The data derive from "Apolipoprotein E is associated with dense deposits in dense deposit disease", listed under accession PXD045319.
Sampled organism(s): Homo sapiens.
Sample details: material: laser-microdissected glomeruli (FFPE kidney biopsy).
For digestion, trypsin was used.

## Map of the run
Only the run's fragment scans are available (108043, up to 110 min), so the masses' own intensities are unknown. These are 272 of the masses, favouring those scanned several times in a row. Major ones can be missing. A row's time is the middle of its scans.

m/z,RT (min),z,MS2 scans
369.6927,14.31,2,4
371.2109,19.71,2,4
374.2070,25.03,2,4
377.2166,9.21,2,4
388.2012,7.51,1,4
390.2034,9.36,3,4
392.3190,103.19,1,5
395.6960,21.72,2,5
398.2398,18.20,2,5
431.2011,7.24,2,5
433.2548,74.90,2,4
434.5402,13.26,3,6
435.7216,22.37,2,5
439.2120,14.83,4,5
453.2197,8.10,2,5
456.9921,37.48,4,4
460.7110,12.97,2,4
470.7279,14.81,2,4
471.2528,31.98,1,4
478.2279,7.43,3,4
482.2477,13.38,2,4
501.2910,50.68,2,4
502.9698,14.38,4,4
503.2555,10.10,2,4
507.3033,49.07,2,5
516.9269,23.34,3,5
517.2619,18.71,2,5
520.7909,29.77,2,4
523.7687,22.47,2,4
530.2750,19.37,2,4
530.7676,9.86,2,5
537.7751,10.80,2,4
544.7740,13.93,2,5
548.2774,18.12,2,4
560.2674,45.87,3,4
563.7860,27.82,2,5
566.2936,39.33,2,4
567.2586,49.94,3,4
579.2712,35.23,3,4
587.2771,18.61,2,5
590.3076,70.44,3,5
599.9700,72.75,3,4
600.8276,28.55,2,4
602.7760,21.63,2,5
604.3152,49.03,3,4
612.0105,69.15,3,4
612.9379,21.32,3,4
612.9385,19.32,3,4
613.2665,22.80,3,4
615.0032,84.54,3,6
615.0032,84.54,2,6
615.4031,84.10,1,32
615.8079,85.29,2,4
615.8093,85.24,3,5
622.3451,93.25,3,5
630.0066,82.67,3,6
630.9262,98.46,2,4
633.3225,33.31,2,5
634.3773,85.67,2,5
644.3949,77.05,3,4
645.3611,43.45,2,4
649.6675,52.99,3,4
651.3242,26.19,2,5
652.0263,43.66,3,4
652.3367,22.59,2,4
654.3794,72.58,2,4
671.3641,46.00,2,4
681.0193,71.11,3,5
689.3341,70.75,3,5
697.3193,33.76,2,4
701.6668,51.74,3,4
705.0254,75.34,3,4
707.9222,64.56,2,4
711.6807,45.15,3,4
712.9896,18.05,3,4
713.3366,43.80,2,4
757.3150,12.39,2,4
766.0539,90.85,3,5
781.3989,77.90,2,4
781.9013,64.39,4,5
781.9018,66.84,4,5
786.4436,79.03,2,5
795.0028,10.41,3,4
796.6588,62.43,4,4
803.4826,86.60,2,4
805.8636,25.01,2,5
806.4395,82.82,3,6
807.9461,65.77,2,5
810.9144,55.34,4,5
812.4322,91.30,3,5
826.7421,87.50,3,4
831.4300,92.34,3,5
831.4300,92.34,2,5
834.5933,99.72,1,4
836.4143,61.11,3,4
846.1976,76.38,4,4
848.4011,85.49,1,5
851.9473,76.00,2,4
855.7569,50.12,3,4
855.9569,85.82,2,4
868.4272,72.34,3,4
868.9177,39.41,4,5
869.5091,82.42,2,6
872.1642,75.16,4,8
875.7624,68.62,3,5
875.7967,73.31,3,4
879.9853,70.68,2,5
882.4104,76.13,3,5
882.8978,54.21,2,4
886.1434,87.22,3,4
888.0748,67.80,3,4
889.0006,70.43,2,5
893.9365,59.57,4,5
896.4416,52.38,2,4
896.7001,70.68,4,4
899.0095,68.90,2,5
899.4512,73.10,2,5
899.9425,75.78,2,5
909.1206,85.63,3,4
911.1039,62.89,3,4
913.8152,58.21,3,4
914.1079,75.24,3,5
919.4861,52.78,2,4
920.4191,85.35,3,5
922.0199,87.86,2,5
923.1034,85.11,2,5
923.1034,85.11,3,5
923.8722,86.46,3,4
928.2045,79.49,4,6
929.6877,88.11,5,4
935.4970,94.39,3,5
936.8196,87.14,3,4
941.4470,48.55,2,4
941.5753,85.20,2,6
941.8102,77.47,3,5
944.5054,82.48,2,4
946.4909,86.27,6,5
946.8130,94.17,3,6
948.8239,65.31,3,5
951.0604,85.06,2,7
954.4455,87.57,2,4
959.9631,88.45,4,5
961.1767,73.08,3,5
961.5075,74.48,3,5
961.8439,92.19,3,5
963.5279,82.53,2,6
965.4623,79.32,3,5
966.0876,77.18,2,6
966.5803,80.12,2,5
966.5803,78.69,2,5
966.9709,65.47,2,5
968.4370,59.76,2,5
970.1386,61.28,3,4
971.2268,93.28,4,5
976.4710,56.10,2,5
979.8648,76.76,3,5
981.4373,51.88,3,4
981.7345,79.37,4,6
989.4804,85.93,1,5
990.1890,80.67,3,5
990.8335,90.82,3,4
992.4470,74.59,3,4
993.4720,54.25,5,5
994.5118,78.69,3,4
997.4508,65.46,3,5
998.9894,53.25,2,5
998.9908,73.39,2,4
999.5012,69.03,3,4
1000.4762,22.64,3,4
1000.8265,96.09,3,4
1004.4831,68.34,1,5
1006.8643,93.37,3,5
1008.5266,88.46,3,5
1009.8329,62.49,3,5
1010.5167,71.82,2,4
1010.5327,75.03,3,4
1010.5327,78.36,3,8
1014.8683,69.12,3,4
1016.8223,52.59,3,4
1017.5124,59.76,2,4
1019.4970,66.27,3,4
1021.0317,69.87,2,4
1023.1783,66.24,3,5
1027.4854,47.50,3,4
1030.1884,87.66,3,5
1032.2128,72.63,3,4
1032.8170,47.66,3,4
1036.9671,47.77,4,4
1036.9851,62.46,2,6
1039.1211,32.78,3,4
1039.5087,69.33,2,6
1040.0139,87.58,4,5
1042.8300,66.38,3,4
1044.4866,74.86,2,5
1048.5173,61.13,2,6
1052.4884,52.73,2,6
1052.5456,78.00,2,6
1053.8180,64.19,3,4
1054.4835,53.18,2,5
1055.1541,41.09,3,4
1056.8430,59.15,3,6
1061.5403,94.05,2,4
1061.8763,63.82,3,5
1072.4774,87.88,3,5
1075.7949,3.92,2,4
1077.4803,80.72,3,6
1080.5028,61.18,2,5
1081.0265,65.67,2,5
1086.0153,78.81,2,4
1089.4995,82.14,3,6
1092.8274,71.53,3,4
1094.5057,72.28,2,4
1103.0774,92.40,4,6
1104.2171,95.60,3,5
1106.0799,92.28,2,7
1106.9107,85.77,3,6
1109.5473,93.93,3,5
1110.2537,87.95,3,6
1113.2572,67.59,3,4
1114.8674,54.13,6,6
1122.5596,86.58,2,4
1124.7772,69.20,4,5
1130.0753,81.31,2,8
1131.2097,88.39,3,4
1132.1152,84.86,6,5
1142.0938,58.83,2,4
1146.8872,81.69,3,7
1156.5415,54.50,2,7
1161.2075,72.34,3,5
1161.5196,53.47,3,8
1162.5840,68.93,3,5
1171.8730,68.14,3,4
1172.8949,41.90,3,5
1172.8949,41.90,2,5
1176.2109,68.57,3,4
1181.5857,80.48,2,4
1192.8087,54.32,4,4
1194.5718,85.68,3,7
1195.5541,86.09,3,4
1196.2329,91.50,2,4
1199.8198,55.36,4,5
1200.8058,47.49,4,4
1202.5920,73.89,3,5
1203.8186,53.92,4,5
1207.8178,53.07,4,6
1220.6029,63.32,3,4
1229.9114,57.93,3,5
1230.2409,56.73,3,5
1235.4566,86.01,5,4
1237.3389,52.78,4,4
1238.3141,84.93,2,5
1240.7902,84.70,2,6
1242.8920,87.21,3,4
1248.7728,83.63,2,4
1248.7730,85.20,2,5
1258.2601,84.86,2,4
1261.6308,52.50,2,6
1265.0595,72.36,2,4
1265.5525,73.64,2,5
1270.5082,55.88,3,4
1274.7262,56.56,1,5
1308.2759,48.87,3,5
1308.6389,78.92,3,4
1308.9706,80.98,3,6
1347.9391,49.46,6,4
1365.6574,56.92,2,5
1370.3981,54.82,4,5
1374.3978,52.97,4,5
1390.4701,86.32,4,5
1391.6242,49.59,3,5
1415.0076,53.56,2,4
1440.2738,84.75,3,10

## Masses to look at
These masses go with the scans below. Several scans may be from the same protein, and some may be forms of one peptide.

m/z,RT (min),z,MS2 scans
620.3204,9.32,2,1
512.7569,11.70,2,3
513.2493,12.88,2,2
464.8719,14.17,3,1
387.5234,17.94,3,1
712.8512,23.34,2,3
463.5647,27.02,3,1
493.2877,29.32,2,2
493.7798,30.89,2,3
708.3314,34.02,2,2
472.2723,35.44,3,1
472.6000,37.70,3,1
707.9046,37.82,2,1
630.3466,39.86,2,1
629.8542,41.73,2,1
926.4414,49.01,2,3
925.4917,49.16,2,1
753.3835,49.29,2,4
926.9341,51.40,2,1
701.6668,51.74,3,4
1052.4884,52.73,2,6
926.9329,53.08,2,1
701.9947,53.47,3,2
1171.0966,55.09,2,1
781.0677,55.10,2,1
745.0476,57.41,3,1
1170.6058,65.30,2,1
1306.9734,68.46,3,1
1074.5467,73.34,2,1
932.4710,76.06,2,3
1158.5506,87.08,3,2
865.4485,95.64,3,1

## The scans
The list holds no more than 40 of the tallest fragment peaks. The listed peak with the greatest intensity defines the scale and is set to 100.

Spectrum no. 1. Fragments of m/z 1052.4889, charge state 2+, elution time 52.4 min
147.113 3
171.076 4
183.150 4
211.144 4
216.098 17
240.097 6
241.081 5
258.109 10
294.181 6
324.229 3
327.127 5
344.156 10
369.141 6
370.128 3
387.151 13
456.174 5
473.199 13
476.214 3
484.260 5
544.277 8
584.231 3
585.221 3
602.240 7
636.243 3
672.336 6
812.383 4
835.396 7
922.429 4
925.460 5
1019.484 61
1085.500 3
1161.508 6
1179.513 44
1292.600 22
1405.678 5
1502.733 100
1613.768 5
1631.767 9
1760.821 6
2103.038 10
Best match: SQQQ(deam)EPLLC(cam)PSYQSYFK [0.99]
Peak assignments:
1502.733,y12
1019.484,y8
1179.513,y9
1292.600,y10
216.098,b2
473.199,b4
387.151,int(QQ(deam)E)
258.109,int(QQ(deam))
344.156,b3
1631.767,y13
544.277,y4
602.240,b5
835.396,y6
1161.508,y9-H2O
369.141,int(QQ(deam)E-H2O)
294.181,y2
672.336,y5
1760.821,y14
484.260,int(PLLC(cam))
1405.678,y11
327.127,b3-NH3
456.174,b4-NH3
925.460,b8
1613.768,y13-H2O
812.383,b7
211.144,int(PL)
922.429,y7
183.150,int(PL-CO)
476.214,int(PSYQ)
147.113,y1
585.221,b5-NH3
324.229,int(PLL)
584.231,b5-H2O
1085.500,b9

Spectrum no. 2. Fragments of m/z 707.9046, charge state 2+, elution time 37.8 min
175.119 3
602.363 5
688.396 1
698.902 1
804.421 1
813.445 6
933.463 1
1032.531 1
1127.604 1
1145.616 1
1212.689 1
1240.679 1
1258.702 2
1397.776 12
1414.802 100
Best match: RLLVESDINSIR [0.99]
Peak assignments:
1414.802,p
813.445,b7
602.363,y5
175.119,y1
1258.702,y11
804.421,y7
1212.689,a11
1127.604,b10
933.463,y8
698.902,p-H2O++
1032.531,y9
1240.679,b11
1145.616,y10

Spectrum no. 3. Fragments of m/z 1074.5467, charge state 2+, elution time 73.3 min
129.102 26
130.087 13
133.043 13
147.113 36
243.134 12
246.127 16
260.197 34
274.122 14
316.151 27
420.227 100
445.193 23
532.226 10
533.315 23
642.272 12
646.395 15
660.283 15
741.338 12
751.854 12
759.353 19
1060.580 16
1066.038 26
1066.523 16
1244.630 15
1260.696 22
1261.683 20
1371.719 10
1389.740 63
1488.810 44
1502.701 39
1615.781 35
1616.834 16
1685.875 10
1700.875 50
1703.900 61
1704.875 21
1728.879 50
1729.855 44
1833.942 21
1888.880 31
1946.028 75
Best match: SDLESQVESLREELIC(cam)LK [0.99]
Peak assignments:
420.227,y3
1946.028,y16
1389.740,y11
1703.900,y14
1728.879,b15
1700.875,a15
1488.810,y12
1502.701,b13
147.113,y1
1615.781,b14
260.197,y2
1888.880,b16
316.151,b3
1066.038,p-NH3++
129.102,y1-H2O
445.193,b4
533.315,y4
1260.696,y10
759.353,b7
246.127,int(IC(cam)-CO)
1060.580,y8
660.283,b6
646.395,y5
274.122,int(IC(cam))
133.043,immonium C(cam)
130.087,y1-NH3
642.272,b6-H2O
243.134,int(LE)
751.854,b13++
741.338,b7-H2O
532.226,b5
1371.719,y11-H2O
1685.875,y14-H2O

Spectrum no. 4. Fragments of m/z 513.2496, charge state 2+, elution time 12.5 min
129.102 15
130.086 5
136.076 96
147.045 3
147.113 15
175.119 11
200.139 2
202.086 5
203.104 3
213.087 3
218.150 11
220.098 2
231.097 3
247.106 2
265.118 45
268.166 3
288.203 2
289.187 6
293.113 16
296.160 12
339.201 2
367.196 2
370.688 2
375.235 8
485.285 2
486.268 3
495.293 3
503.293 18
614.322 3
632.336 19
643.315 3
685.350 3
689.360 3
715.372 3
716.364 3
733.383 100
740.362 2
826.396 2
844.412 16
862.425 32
Best match: YQ(deam)TEQSLR [0.99]
Peak assignments:
733.383,y6
136.076,immonium Y
265.118,a2
862.425,y7
632.336,y5
503.293,y4
844.412,y7-H2O
293.113,b2
175.119,y1
375.235,y3
614.322,y5-H2O
231.097,int(Q(deam)T)
715.372,y6-H2O
486.268,y4-NH3
203.104,int(Q(deam)T-CO)
213.087,int(Q(deam)T-H2O)
288.203,y2
367.196,y6++
485.285,y4-H2O

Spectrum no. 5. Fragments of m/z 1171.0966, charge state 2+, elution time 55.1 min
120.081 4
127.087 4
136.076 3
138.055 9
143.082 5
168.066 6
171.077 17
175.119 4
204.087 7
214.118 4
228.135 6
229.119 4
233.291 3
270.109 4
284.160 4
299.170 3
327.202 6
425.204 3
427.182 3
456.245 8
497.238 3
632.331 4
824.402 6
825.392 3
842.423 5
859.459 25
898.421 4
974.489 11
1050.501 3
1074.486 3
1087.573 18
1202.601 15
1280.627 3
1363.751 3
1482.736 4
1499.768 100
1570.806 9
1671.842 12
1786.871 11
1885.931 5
Best match: LNVEVDTAPTVDLN(deam)QVLNETR [0.95]
Peak assignments:
1499.768,y13
859.459,y7
1087.573,y9
1202.601,y10
1671.842,y15
974.489,y8
1786.871,y16
1570.806,y14
456.245,b4
228.135,b2
327.202,b3
824.402,b8-H2O
1885.931,y17
842.423,b8
229.119,int(VE)
632.331,y5
1482.736,b14
214.118,int(NV)
175.119,y1
825.392,b8-NH3

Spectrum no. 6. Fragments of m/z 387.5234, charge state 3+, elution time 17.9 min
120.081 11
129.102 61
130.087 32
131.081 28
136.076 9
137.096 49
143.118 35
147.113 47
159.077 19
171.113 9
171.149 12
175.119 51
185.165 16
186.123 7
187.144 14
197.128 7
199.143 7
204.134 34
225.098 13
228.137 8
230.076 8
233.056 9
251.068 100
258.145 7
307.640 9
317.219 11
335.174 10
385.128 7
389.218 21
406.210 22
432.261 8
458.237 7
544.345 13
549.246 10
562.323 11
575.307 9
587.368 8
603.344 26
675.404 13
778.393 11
Best match: SASHC(cam)VLAGMK [0.98]
Peak assignments:
129.102,y1-H2O
147.113,y1
130.087,y1-NH3
131.081,a2
406.210,y4
159.077,b2
778.393,y7
335.174,y3
458.237,y8++
385.128,int(SHC(cam))

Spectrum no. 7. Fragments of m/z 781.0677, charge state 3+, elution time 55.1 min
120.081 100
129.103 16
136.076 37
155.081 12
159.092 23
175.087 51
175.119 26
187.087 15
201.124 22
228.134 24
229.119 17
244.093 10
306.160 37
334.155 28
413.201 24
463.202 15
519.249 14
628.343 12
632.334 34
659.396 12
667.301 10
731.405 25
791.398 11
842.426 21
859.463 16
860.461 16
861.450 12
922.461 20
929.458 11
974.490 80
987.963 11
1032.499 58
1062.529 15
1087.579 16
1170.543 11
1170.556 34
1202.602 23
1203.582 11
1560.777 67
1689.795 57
The same neutral mass as scan 5, in a different charge state and at about the same time. Recurring here: that scan's b2, b8, y1, y5, y7, y8, y9 and y10.
Best match: LNVEVDTAPTVDLN(deam)QVLNETR [0.85] or LNVEVDTAPTVDLNQ(deam)VLNETR [0.15]
Peak assignments (first sequence):
974.490,y8
632.334,y5
175.119,y1
731.405,y6
228.134,b2
413.201,int(PTVD)
1202.602,y10
842.426,b8
922.461,b9-NH3
860.461,y7 13C
859.463,y7
1087.579,y9
519.249,y4

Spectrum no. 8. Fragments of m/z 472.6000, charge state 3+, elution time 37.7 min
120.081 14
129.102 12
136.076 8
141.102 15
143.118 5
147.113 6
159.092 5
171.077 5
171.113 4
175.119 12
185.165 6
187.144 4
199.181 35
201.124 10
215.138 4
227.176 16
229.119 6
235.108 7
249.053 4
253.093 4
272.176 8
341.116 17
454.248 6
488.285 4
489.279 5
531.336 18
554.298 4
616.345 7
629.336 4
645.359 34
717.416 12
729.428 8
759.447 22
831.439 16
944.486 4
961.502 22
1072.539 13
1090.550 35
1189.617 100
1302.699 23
Best match: LLVESDIN(deam)SIRR [0.98]
Peak assignments:
1189.617,y10
199.181,a2
1090.550,y9
1302.699,y11
961.502,y8
759.447,y6
531.336,y4
227.176,b2
1072.539,y9-H2O
175.119,y1
201.124,int(SI)
229.119,int(VE)
944.486,y8-NH3
629.336,y5-NH3

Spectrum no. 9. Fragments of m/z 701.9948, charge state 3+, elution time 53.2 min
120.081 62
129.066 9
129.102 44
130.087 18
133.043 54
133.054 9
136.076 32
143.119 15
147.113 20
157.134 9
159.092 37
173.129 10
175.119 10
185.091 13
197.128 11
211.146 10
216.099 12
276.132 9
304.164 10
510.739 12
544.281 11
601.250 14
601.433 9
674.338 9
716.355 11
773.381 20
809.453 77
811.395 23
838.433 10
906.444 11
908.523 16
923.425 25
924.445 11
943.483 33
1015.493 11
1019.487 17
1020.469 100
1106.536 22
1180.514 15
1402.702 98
Same neutral mass as scan 1, in a different charge state. A modification may sit on another residue here, which would move the fragments between the two sites. The peaks in common include scan 1's b2, y1 and y4.
Best match: SQQQEPLLC(cam)PSYQ(deam)SYFK [0.95]
Peak assignments:
1020.469,y8
120.081,immonium F
133.043,immonium C(cam)
129.102,y1-H2O
136.076,immonium Y
923.425,y7
811.395,b7
147.113,y1
130.087,y1-NH3
1180.514,y9
601.250,b5
216.099,b2
510.739,y8++
544.281,y4

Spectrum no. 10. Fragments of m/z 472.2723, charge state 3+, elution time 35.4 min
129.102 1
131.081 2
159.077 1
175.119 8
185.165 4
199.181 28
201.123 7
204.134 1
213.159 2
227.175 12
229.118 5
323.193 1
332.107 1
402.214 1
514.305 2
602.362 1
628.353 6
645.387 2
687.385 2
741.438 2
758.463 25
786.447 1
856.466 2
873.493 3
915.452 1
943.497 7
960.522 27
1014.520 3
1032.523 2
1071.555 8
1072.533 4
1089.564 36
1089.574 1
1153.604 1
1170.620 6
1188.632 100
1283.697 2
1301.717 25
Against scan 8, this peptide measures about 0.98 Da lighter. Shared peaks include scan 8's b2 and y1. Moved by the same mass: that scan's y6 to 758.463, y8 to 960.522, y9 to 1089.564, y10 to 1188.632, y11 to 1301.717.
Best match: LLVESDINSIRR [0.99]
Peak assignments:
1188.632,y10
1089.564,y9
199.181,a2
960.522,y8
1301.717,y11
758.463,y6
227.175,b2
1071.555,y9-H2O
175.119,y1
943.497,y8-NH3
201.123,int(SI)
628.353,y5-NH3
1170.620,y10-H2O
229.118,int(VE)
1072.533,y9-NH3
185.165,int(LV-CO)
873.493,y7
514.305,y4-NH3
856.466,y7-NH3
213.159,int(LV)
741.438,y6-NH3
1283.697,y11-H2O
323.193,y5++
332.107,int(ESD)

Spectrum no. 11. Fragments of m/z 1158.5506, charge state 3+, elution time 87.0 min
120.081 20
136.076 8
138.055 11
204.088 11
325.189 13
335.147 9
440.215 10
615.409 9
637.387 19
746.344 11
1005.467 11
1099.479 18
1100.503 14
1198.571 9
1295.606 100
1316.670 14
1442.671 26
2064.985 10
Best match: TPEQFPFASPTIPINDFEFPVGTSLNYEC(cam)R [0.60]
Peak assignments:
1295.606,y11
1442.671,y12
120.081,immonium F
1099.479,y9
1316.670,b12
325.189,int(PIN)
1005.467,b9
440.215,int(PIND)
335.147,y2
1198.571,y10
136.076,immonium Y

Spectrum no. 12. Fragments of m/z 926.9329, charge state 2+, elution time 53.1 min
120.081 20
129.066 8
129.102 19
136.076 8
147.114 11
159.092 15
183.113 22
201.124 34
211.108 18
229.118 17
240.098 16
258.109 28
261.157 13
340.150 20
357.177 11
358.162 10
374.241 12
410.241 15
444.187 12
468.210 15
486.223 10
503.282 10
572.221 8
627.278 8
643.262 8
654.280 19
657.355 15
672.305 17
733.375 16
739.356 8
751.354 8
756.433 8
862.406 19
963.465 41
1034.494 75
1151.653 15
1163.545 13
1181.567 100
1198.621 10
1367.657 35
Best match: EVEQWFATQ(deam)TEELNK [0.99]
Peak assignments:
1181.567,y10
1034.494,y9
963.465,y8
1367.657,y11
201.124,a2
258.109,int(EQ)
340.150,b3-H2O
120.081,immonium F
129.102,y1-H2O
862.406,y7
654.280,b5-H2O
211.108,b2-H2O
672.305,b5
229.118,b2
240.098,int(EQ-H2O)
733.375,y6
159.092,immonium W
468.210,b4-H2O
261.157,y2
1163.545,y10-H2O
374.241,y3
444.187,int(EQW)
147.114,y1
357.177,int(VEQ)
486.223,b4
503.282,y4
358.162,b3
739.356,y12-H2O++

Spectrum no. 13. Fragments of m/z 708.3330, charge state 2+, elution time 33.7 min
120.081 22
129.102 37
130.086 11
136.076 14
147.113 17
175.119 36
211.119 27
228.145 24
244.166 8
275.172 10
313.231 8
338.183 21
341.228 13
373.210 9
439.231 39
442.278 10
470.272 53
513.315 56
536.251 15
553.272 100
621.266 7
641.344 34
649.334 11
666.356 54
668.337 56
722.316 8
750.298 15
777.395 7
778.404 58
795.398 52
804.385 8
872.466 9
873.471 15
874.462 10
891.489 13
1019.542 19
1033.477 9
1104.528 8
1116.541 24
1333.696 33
Best match: ARLEC(triox)EINTYR [0.90]
Peak assignments:
553.272,y4
666.356,y5
470.272,b4
795.398,y6
439.231,y3
175.119,y1
211.119,b2-NH3
228.145,b2
338.183,y2
536.251,y4-NH3
136.076,immonium Y
341.228,b3
649.334,y5-NH3
442.278,a4
313.231,a3
777.395,y6-H2O
621.266,b5

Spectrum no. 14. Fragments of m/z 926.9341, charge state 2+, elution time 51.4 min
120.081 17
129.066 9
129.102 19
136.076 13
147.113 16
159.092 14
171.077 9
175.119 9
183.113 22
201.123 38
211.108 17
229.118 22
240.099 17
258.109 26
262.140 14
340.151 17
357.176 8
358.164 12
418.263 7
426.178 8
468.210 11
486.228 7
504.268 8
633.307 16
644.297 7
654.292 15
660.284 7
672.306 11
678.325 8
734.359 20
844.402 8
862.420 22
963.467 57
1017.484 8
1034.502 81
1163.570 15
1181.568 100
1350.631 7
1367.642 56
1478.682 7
Same precursor as scan 12, but 2 min earlier. A modification may sit on another residue here, which would move the fragments between the two sites. Shared peaks include that scan's b4, b5, y1, y7, y8, y9, y10 and y11.
Best match: EVEQWFATQTEELN(deam)K [0.99]
Peak assignments:
1181.568,y10
1034.502,y9
963.467,y8
1367.642,y11
201.123,a2
258.109,int(EQ)
862.420,y7
229.118,b2
734.359,y6
129.102,y1-H2O
340.151,b3-H2O
120.081,immonium F
211.108,b2-H2O
240.099,int(EQ-H2O)
633.307,y5
147.113,y1
1163.570,y10-H2O
654.292,b5-H2O
159.092,immonium W
262.140,y2
358.164,b3
468.210,b4-H2O
672.306,b5
504.268,y4
357.176,int(VEQ)
1017.484,y9-NH3
844.402,y7-H2O
486.228,b4
1350.631,y11-NH3
1478.682,y12-NH3

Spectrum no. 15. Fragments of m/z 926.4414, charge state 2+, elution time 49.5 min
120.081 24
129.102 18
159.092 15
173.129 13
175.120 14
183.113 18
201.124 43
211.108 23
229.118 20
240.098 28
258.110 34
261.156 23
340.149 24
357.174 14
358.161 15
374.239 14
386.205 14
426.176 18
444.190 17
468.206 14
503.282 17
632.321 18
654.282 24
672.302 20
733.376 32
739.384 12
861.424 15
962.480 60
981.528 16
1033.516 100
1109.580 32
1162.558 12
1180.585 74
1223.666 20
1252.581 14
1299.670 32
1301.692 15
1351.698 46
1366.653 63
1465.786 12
Compared with scan 12, the neutral mass is about 0.98 Da lighter. Recurring here: that scan's b2, b3, b5, y2, y3, y4 and y6. Moved by the same mass: scan 12's y7 to 861.424, y8 to 962.480, y9 to 1033.516, y10 to 1180.585, y11 to 1366.653.
Best match: EVEQWFATQTEELNK [0.99]
Peak assignments:
1033.516,y9
1180.585,y10
1366.653,y11
962.480,y8
201.124,a2
258.110,int(EQ)
733.376,y6
240.098,int(EQ-H2O)
654.282,b5-H2O
120.081,immonium F
340.149,b3-H2O
211.108,b2-H2O
261.156,y2
672.302,b5
229.118,b2
632.321,y5
129.102,y1-H2O
426.176,int(EQW-H2O)
444.190,int(EQW)
503.282,y4
861.424,y7
159.092,immonium W
358.161,b3
357.174,int(VEQ)
374.239,y3
468.206,b4-H2O

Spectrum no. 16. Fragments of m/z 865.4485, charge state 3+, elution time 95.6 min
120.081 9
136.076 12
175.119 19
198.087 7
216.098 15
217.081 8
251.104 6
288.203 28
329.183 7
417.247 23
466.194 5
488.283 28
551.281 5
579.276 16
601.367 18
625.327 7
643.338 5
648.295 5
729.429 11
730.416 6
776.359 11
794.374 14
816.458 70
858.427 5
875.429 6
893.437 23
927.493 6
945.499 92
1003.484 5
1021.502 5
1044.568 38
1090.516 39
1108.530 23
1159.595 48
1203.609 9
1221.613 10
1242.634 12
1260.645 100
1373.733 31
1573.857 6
Best match: YSSQLSQVQSLITN(deam)VESQLAEIR [0.99]
Peak assignments:
1260.645,y11
945.499,y8
816.458,y7
1159.595,y10
1090.516,b10-H2O
1044.568,y9
1373.733,y12
488.283,y4
288.203,y2
417.247,y3
893.437,b8
1108.530,b10
175.119,y1
601.367,y5
579.276,b5
216.098,int(SQ)
794.374,b7
136.076,immonium Y
1242.634,y11-H2O
729.429,y6
776.359,b7-H2O
1221.613,b11
1203.609,b11-H2O
217.081,int(TN(deam))
329.183,int(SQL)
198.087,int(SQ-H2O)
251.104,b2
875.429,b8-H2O
1573.857,y14
927.493,y8-H2O
466.194,b4
1003.484,b9-H2O
1021.502,b9
648.295,b6-H2O
551.281,a5

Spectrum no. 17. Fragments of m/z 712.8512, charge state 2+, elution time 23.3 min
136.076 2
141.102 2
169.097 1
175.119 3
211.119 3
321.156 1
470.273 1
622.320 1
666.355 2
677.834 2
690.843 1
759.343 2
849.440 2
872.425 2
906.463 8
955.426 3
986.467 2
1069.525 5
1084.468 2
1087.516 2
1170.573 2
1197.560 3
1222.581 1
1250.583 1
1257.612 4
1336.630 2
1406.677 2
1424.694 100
Compared with scan 13, this peptide measures about 9.04 Da heavier. The peaks in common include scan 13's b4, y1 and y5.
Best match: ARLEC(cam)EINTYR [0.99]
Peak assignments:
1424.694,p
175.119,y1
955.426,y7
211.119,b2-NH3
1197.560,y9
1084.468,y8
759.343,b6
666.355,y5
986.467,b8
1336.630,y10-NH3
872.425,b7
1087.516,b9
136.076,immonium Y
1250.583,b10
1222.581,a10
321.156,y2-NH3
470.273,b4

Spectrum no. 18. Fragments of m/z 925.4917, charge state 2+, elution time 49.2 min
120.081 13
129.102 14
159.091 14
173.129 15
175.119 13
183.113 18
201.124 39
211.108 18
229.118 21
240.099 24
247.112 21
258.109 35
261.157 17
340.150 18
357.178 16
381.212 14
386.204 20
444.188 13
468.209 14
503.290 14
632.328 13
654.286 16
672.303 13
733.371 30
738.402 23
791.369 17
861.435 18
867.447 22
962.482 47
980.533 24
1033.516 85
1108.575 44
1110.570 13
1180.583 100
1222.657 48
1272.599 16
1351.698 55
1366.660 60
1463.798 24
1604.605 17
Best match: TVNALEIELQ(deam)AQHNLR [0.98]
Peak assignments:
1351.698,y11
1222.657,y10
201.124,b2
980.533,y8
738.402,y6
867.447,y7
386.204,b4
183.113,b2-H2O
173.129,a2
175.119,y1

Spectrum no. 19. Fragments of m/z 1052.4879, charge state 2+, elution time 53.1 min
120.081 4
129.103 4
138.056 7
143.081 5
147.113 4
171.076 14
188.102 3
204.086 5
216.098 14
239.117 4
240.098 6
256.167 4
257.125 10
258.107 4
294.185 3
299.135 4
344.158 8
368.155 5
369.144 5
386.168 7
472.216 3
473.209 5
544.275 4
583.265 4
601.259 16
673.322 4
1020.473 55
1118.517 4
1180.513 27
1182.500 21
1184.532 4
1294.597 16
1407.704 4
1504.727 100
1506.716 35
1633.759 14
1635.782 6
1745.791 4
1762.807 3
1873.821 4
The same neutral mass as scan 9, at another charge and at about the same time. Recurring here: scan 9's b2, b5, y1, y4, y8 and y9.
Best match: SQQQEPLLC(cam)PSYQ(deam)SYFK [0.99]
Peak assignments:
1020.473,y8
1180.513,y9
601.259,b5
216.098,b2
344.158,b3
386.168,int(QQE)
368.155,int(QQE-H2O)
129.103,y1-H2O
120.081,immonium F
544.275,y4
673.322,y5
147.113,y1
472.216,b4
294.185,y2
188.102,a2

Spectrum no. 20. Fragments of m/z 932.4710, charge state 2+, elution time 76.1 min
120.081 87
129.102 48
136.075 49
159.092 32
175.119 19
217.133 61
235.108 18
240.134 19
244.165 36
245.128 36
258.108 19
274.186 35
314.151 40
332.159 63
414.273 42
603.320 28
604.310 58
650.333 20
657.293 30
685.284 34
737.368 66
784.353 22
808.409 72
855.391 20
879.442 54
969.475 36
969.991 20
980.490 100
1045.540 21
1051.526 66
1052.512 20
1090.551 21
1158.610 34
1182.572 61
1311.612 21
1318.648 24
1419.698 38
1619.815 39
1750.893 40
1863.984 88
Best match: PFSITC(cam)LDNLVWSSPK [0.99]
Peak assignments:
120.081,immonium F
332.159,b3
217.133,a2
604.310,y5
129.102,y1-H2O
314.151,b3-H2O
1619.815,y14
1419.698,y12
245.128,b2
244.165,y2
1158.610,y10
159.092,immonium W
1318.648,y11
1045.540,y9

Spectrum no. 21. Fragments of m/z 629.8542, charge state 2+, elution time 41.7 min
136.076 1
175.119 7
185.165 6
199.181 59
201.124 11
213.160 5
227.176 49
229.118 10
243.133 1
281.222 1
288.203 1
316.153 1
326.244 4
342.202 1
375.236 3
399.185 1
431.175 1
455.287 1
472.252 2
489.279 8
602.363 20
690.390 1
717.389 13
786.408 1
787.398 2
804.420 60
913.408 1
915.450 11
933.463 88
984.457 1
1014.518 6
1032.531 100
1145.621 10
Relative to scan 2, the neutral mass is about 156.10 Da lighter. Shared peaks include scan 2's y1, y5, y7, y8, y9 and y10.
Best match: LLVESDINSIR [0.99]
Peak assignments:
1032.531,y9
933.463,y8
804.420,y7
199.181,a2
227.176,b2
602.363,y5
717.389,y6
915.450,y8-H2O
201.124,int(SI)
229.118,int(VE)
1145.621,y10
489.279,y4
175.119,y1
1014.518,y9-H2O
185.165,int(LV-CO)
213.160,int(LV)
326.244,b3
375.236,y3
472.252,y4-NH3
787.398,y7-NH3
431.175,int(VESD)
342.202,int(LVE)
288.203,y2
455.287,b4
316.153,int(VES)
786.408,y7-H2O

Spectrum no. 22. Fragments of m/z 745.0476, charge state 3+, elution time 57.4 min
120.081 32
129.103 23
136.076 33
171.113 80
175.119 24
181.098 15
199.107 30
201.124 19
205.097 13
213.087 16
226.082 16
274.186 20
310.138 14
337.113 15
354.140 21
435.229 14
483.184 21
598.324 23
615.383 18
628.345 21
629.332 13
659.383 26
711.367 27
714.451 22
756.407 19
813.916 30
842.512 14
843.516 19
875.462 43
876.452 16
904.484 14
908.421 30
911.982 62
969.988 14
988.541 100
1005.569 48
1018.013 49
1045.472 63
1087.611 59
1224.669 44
Best match: TPPDPVN(deam)GMVHVITDIQVGSR [0.98]
Peak assignments:
988.541,y9
171.113,a2
911.982,y17++
1087.611,y10
1018.013,y19++
1224.669,y11
875.462,y8
199.107,b2
813.916,y15++
711.367,y20+++
659.383,y6
175.119,y1
756.407,y14++
213.087,int(PD)
181.098,b2-H2O
310.138,int(PPD)

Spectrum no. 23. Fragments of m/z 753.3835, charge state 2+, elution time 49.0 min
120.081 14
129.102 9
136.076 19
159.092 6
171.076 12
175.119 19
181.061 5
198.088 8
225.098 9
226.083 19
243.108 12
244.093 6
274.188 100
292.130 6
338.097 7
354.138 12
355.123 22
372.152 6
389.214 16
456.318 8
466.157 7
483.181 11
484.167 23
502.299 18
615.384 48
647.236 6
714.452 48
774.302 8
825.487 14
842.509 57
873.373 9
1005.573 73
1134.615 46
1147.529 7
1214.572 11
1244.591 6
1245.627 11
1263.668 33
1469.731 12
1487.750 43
Best match: QNQ(deam)EYQVLLDVR [0.98]
Peak assignments:
274.188,y2
1005.573,y8
842.509,y7
714.452,y6
615.384,y5
1134.615,y9
1263.668,y10
484.167,b4-NH3
355.123,b3-NH3
226.083,b2-NH3
136.076,immonium Y
175.119,y1
502.299,y4
389.214,y3
825.487,y7-NH3
354.138,b3-H2O
243.108,b2
1214.572,b10-H2O
483.181,b4-H2O
873.373,b7-H2O
225.098,b2-H2O
774.302,b6-H2O
372.152,b3
244.093,int(NQ(deam))
647.236,b5-NH3
292.130,int(YQ)

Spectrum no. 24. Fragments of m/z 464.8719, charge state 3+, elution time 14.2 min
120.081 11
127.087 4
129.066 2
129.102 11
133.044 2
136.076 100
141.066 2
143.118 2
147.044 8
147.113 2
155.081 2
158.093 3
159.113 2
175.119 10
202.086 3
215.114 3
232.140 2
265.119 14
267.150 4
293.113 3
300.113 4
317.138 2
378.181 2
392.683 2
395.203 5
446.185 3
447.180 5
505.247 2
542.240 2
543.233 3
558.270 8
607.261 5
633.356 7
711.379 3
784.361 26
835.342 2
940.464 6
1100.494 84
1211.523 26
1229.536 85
Best match: YEC(cam)RPEYYGR [0.99]
Peak assignments:
136.076,immonium Y
1229.536,y9
1100.494,y8
1211.523,y9-H2O
784.361,y6
265.119,a2
175.119,y1
558.270,y4
940.464,y7
395.203,y3
158.093,y1-NH3
446.185,int(EC(cam)R)
215.114,y2-NH3
543.233,int(EC(cam)RP)
293.113,b2
133.044,immonium C(cam)
835.342,b6
317.138,int(C(cam)R)
232.140,y2
542.240,y8-NH3++
378.181,y3-NH3
392.683,y6++

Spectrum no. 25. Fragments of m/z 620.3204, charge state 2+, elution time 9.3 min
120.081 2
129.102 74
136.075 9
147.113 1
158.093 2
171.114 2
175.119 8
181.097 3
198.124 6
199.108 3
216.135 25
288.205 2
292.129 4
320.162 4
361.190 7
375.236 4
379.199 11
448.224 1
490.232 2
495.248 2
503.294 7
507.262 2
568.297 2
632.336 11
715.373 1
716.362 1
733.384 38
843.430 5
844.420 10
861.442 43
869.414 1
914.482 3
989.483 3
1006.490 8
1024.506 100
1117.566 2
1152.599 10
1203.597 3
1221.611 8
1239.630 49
Compared with scan 4, this peptide measures about 214.14 Da heavier. Recurring here: that scan's y1, y2, y3, y4, y5 and y6. Moved by the same mass: that scan's b2 to 507.262 (b4 here).
Best match: SKYQTEQSLR [0.99]
Peak assignments:
1024.506,y8
1239.630,p
861.442,y7
733.384,y6
216.135,b2
379.199,b3
632.336,y5
1152.599,y9
844.420,y7-NH3
136.075,immonium Y
175.119,y1
1006.490,y8-H2O
503.294,y4
361.190,b3-H2O
198.124,b2-H2O
843.430,y7-H2O
292.129,int(YQ)
375.236,y3
199.108,b2-NH3
288.205,y2
568.297,y9-NH3++
158.093,y1-NH3
490.232,b4-NH3
507.262,b4
715.373,y6-H2O
716.362,y6-NH3

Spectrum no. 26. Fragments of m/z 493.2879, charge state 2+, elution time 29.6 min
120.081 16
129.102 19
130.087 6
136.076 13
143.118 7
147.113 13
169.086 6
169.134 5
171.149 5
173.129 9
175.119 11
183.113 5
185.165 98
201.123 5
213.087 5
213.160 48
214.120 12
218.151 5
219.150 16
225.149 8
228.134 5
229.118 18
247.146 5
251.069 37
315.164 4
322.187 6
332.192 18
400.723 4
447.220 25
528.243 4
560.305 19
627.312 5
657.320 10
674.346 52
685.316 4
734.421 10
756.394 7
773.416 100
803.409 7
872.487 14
Best match: LVVNIDNAK [0.99]
Peak assignments:
773.416,y7
185.165,a2
674.346,y6
213.160,b2
447.220,y4
560.305,y5
129.102,y1-H2O
229.118,int(ID)
332.192,y3
872.487,y8
147.113,y1
214.120,int(VN)
657.320,y6-NH3
756.394,y7-NH3
130.087,y1-NH3
201.123,y2-NH3
218.151,y2
228.134,int(NI)
315.164,y3-NH3

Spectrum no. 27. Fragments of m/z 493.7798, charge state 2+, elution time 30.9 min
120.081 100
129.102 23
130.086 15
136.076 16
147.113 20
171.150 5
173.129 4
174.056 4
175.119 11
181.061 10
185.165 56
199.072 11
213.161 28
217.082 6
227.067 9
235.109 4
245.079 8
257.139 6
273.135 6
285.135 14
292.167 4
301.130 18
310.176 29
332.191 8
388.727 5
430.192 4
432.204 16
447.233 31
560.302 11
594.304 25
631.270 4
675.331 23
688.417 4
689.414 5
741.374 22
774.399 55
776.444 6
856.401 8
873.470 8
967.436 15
Relative to scan 26, the neutral mass is about 0.98 Da heavier. Shared peaks include scan 26's b2, y1, y3 and y5. Shifted by that mass: that scan's y6 to 675.331, y7 to 774.399, y8 to 873.470.
Best match: LVVN(deam)IDNAK [0.99]
Peak assignments:
185.165,a2
774.399,y7
213.161,b2
675.331,y6
129.102,y1-H2O
147.113,y1
130.086,y1-NH3
560.302,y5
873.470,y8
332.191,y3
430.192,y4-NH3

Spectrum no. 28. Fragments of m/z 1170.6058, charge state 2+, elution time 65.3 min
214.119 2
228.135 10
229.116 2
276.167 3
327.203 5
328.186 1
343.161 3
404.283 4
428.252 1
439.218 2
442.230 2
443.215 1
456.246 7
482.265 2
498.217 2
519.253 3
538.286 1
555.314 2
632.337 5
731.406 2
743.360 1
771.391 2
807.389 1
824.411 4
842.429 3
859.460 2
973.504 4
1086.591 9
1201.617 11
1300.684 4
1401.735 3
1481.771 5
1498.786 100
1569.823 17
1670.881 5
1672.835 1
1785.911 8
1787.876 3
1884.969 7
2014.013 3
Against scan 5, the neutral mass is about 0.98 Da lighter. The peaks in common include scan 5's b2, b3, b4, b8, y5 and y7. Moved by the same mass: that scan's y8 to 973.504, y9 to 1086.591, y10 to 1201.617, y13 to 1498.786, y14 to 1569.823.
Best match: LNVEVDTAPTVDLNQVLNETR [0.99]
Peak assignments:
1498.786,y13
1569.823,y14
1201.617,y10
228.135,b2
1086.591,y9
1785.911,y16
456.246,b4
1884.969,y17
1670.881,y15
632.337,y5
327.203,b3
824.411,b8-H2O
973.504,y8
1300.684,y11
519.253,y4
842.429,b8
343.161,int(NVE)
1401.735,y12
276.167,y2
2014.013,y18
731.406,y6
555.314,b5
859.460,y7
214.119,int(NV)
439.218,b4-NH3
442.230,int(NVEV)
771.391,b7
328.186,int(VEV)
428.252,a4
538.286,b5-NH3
443.215,int(VEVD)

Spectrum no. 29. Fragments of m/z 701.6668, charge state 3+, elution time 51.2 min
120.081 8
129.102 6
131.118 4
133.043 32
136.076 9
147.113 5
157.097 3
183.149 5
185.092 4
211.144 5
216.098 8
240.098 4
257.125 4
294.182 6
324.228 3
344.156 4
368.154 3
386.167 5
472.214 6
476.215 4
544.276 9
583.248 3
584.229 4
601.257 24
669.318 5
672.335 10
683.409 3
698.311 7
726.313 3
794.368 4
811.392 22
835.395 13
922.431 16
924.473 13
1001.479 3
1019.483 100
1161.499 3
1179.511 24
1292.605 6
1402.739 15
Relative to scan 19, the neutral mass is about 0.98 Da lighter. Recurring here: scan 19's b2, b3, b4, b5, y1, y2 and y4. Shifted by that mass: that scan's y5 to 672.335, y8 to 1019.483, y9 to 1179.511.
Best match: SQQQEPLLC(cam)PSYQSYFK [0.99]
Peak assignments:
1019.483,y8
133.043,immonium C(cam)
601.257,b5
1179.511,y9
811.392,b7
922.431,y7
835.395,y6
924.473,b8
672.335,y5
136.076,immonium Y
544.276,y4
120.081,immonium F
216.098,b2
698.311,b6
294.182,y2
129.102,y1-H2O
472.214,b4
1292.605,y10
147.113,y1
183.149,int(PL-CO)
386.167,int(QQE)
211.144,int(PL)
257.125,int(QQ)
794.368,b7-NH3
344.156,b3
185.092,int(PS)
476.215,int(PSYQ)
584.229,b5-NH3
583.248,b5-H2O
324.228,int(PLL)
726.313,int(PSYQSY)
1161.499,y9-H2O
368.154,int(QQE-H2O)
1001.479,y8-H2O
157.097,int(PS-CO)

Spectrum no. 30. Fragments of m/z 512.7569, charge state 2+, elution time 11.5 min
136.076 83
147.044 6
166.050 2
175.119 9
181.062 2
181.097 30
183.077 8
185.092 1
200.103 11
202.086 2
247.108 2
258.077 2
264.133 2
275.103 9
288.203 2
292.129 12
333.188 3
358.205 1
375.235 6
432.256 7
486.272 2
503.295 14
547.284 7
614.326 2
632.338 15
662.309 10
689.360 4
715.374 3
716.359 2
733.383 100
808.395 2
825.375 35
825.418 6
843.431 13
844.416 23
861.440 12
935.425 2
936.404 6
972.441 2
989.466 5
Compared with scan 4, the neutral mass is about 0.99 Da lighter. Shared peaks include scan 4's y1, y2, y3, y4, y5 and y6. Shifted by that mass: that scan's b2 to 292.129, y7 to 861.440.
Best match: YQTEQSLR [0.99]
Peak assignments:
733.383,y6
136.076,immonium Y
844.416,y7-NH3
632.338,y5
503.295,y4
843.431,y7-H2O
292.129,b2
861.440,y7
175.119,y1
275.103,b2-NH3
375.235,y3
715.374,y6-H2O
716.359,y6-NH3
486.272,y4-NH3
264.133,a2
614.326,y5-H2O
288.203,y2
358.205,y3-NH3
Further peaks fit a co-eluting peptide: AQYDDVASR [z=2] - b2 200.103, y3 333.188, y4 432.256, y5 547.284, y6 662.309, y7 825.375

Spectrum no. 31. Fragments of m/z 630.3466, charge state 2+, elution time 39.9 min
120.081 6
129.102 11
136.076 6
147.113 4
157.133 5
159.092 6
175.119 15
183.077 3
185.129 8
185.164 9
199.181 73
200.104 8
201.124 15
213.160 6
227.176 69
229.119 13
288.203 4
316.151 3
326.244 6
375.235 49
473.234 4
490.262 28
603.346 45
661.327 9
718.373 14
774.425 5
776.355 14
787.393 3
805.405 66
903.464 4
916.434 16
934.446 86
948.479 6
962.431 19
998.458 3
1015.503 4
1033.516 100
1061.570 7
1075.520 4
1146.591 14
Relative to scan 21, this peptide measures about 0.98 Da heavier. Shared peaks include scan 21's b2, b3, y1, y2 and y3. Moved by the same mass: scan 21's y4 to 490.262, y5 to 603.346, y6 to 718.373, y7 to 805.405, y8 to 934.446.
Best match: LLVESDIN(deam)SIR [0.99]
Peak assignments:
1033.516,y9
934.446,y8
199.181,a2
227.176,b2
805.405,y7
375.235,y3
603.346,y5
490.262,y4
916.434,y8-H2O
201.124,int(SI)
175.119,y1
718.373,y6
1146.591,y10
229.119,int(VE)
185.164,int(LV-CO)
213.160,int(LV)
326.244,b3
1015.503,y9-H2O
288.203,y2
473.234,y4-NH3
316.151,int(VES)
787.393,y7-H2O

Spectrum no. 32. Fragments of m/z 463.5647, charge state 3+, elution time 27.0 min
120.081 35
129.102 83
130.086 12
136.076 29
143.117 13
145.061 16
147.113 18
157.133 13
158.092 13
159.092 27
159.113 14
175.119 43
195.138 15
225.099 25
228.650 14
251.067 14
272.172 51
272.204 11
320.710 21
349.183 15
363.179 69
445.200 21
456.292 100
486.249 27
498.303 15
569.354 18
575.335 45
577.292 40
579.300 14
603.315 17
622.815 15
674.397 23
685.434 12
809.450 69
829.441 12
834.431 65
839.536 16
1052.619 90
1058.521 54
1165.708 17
Best match: GSSVSHC(cam)VLVGMR [0.99]
Peak assignments:
363.179,y3
834.431,y7
1058.521,y9
575.335,y5
175.119,y1
486.249,y8++
674.397,y6
145.061,b2
622.815,y11++
579.300,y10++
158.092,y1-NH3

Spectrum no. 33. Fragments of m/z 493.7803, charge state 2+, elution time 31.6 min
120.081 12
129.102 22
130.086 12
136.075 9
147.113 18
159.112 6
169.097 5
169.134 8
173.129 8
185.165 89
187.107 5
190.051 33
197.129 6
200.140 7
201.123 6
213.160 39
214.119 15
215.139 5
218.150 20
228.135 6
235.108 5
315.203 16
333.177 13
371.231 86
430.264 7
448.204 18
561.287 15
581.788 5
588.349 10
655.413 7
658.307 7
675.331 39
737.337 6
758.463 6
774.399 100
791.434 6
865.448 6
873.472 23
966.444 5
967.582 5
The same precursor as scan 27. A modification may sit on another residue here, which would move the fragments between the two sites. The peaks in common include scan 27's b2, y1, y6, y7 and y8.
Best match: LVVNIDN(deam)AK [0.99]
Peak assignments:
774.399,y7
185.165,a2
675.331,y6
213.160,b2
873.472,y8
129.102,y1-H2O
218.150,y2
448.204,y4
147.113,y1
214.119,int(VN)
561.287,y5
333.177,y3
130.086,y1-NH3
200.140,y2-H2O
658.307,y6-NH3
228.135,int(NI)
201.123,y2-NH3

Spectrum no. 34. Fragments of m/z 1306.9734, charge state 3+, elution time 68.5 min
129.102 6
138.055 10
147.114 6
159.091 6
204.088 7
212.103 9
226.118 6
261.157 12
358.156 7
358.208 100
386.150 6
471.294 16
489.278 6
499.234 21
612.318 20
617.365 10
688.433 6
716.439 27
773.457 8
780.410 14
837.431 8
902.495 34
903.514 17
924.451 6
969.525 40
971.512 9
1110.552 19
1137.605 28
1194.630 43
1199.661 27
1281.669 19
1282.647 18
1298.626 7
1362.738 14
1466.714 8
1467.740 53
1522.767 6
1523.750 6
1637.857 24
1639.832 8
Best match: KVFELVGEPSIYC(cam)TSNDDQVGIWSGPAPQC(cam)IIPNK [0.99]
Peak assignments:
358.208,y3
1467.740,y13
1194.630,y11
969.525,y8
902.495,b8
1137.605,y10
1199.661,b11
716.439,b6
1637.857,y15
499.234,int(PQC(cam)I)
612.318,int(PQC(cam)II)
1281.669,y12
471.294,y4
1362.738,b12
261.157,y2
617.365,b5
212.103,int(PN)
773.457,b7
1466.714,b27-H2O++
129.102,y1-H2O
1522.767,b13
147.114,y1
226.118,int(PQ)
386.150,int(PQC(cam))
159.091,immonium W

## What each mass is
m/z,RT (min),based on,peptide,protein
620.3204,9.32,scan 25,SKYQTEQSLR,"KRT34 (or a close relative), a contaminant"
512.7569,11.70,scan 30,YQTEQSLR,"KRT34 (or a close relative), a contaminant"
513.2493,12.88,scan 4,YQ(deam)TEQSLR,"KRT34 (or a close relative), a contaminant"
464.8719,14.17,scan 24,YEC(cam)RPEYYGR,CR1
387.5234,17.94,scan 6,SASHC(cam)VLAGMK,CR1
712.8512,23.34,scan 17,ARLEC(cam)EINTYR,"KRT34 (or a close relative), a contaminant"
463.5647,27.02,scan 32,GSSVSHC(cam)VLVGMR,CR1
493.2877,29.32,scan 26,LVVNIDNAK,"KRT34 (or a close relative), a contaminant"
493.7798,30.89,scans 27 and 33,LVVNIDN(deam)AK,"KRT34 (or a close relative), a contaminant"
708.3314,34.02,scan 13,ARLEC(triox)EINTYR,"KRT34 (or a close relative), a contaminant"
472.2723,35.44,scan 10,LLVESDINSIRR,"KRT34 (or a close relative), a contaminant"
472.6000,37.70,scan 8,LLVESDIN(deam)SIRR,"KRT34 (or a close relative), a contaminant"
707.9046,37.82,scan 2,RLLVESDINSIR,"KRT34 (or a close relative), a contaminant"
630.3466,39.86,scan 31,LLVESDIN(deam)SIR,"KRT34 (or a close relative), a contaminant"
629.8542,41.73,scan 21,LLVESDINSIR,"KRT34 (or a close relative), a contaminant"
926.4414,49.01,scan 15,EVEQWFATQTEELNK,"KRT34 (or a close relative), a contaminant"
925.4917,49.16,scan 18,TVNALEIELQ(deam)AQHNLR,"KRT34 (or a close relative), a contaminant"
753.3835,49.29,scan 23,QNQ(deam)EYQVLLDVR,"KRT34 (or a close relative), a contaminant"
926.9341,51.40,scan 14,EVEQWFATQTEELN(deam)K,"KRT34 (or a close relative), a contaminant"
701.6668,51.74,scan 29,SQQQEPLLC(cam)PSYQSYFK,"KRT34 (or a close relative), a contaminant"
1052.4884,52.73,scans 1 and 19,SQQQ(deam)EPLLC(cam)PSYQSYFK,"KRT34 (or a close relative), a contaminant"
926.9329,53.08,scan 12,EVEQWFATQ(deam)TEELNK,"KRT34 (or a close relative), a contaminant"
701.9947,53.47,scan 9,SQQQEPLLC(cam)PSYQ(deam)SYFK,"KRT34 (or a close relative), a contaminant"
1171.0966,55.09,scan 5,LNVEVDTAPTVDLN(deam)QVLNETR,"KRT34 (or a close relative), a contaminant"
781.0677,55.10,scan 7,LNVEVDTAPTVDLN(deam)QVLNETR (site uncertain),"KRT34 (or a close relative), a contaminant"
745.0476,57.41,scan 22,TPPDPVN(deam)GMVHVITDIQVGSR,CR1
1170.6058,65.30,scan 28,LNVEVDTAPTVDLNQVLNETR,"KRT34 (or a close relative), a contaminant"
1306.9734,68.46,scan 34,KVFELVGEPSIYC(cam)TSNDDQVGIWSGPAPQC(cam)IIPNK,CR1
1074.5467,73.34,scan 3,SDLESQVESLREELIC(cam)LK,"KRT34 (or a close relative), a contaminant"
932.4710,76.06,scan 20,PFSITC(cam)LDNLVWSSPK,CR1
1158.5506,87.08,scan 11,TPEQFPFASPTIPINDFEFPVGTSLNYEC(cam)R (uncertain),"CR1, if the peptide is right"
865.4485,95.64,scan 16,YSSQLSQVQSLITN(deam)VESQLAEIR,"KRT34 (or a close relative), a contaminant"

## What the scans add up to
- Scans 1, 2, 3, 4, 5, 7, 8, 9, 10, 12, 13, 14, 15, 16, 17, 18, 19, 21, 23, 25, 26, 27, 28, 29, 30, 31 and 33: 14 peptides of Keratin, type I cuticular Ha4 (KRT34, O76011), a common contaminant. These scans cover residues 92-108, 127-135, 143-164, 174-191, 209-229, 242-256, 278-293, 307-329 and 335-357 of its 394 residues. 7 of the peptides could also come from a close relative.
- Scans 6, 20, 22, 24, 32 and 34: 6 peptides of Complement receptor type 1 (CR1, P17927). These scans cover residues 203-237, 521-546, 556-576, 1294-1306 and 1749-1759 of its 2039 residues. Scan 11 may belong here too.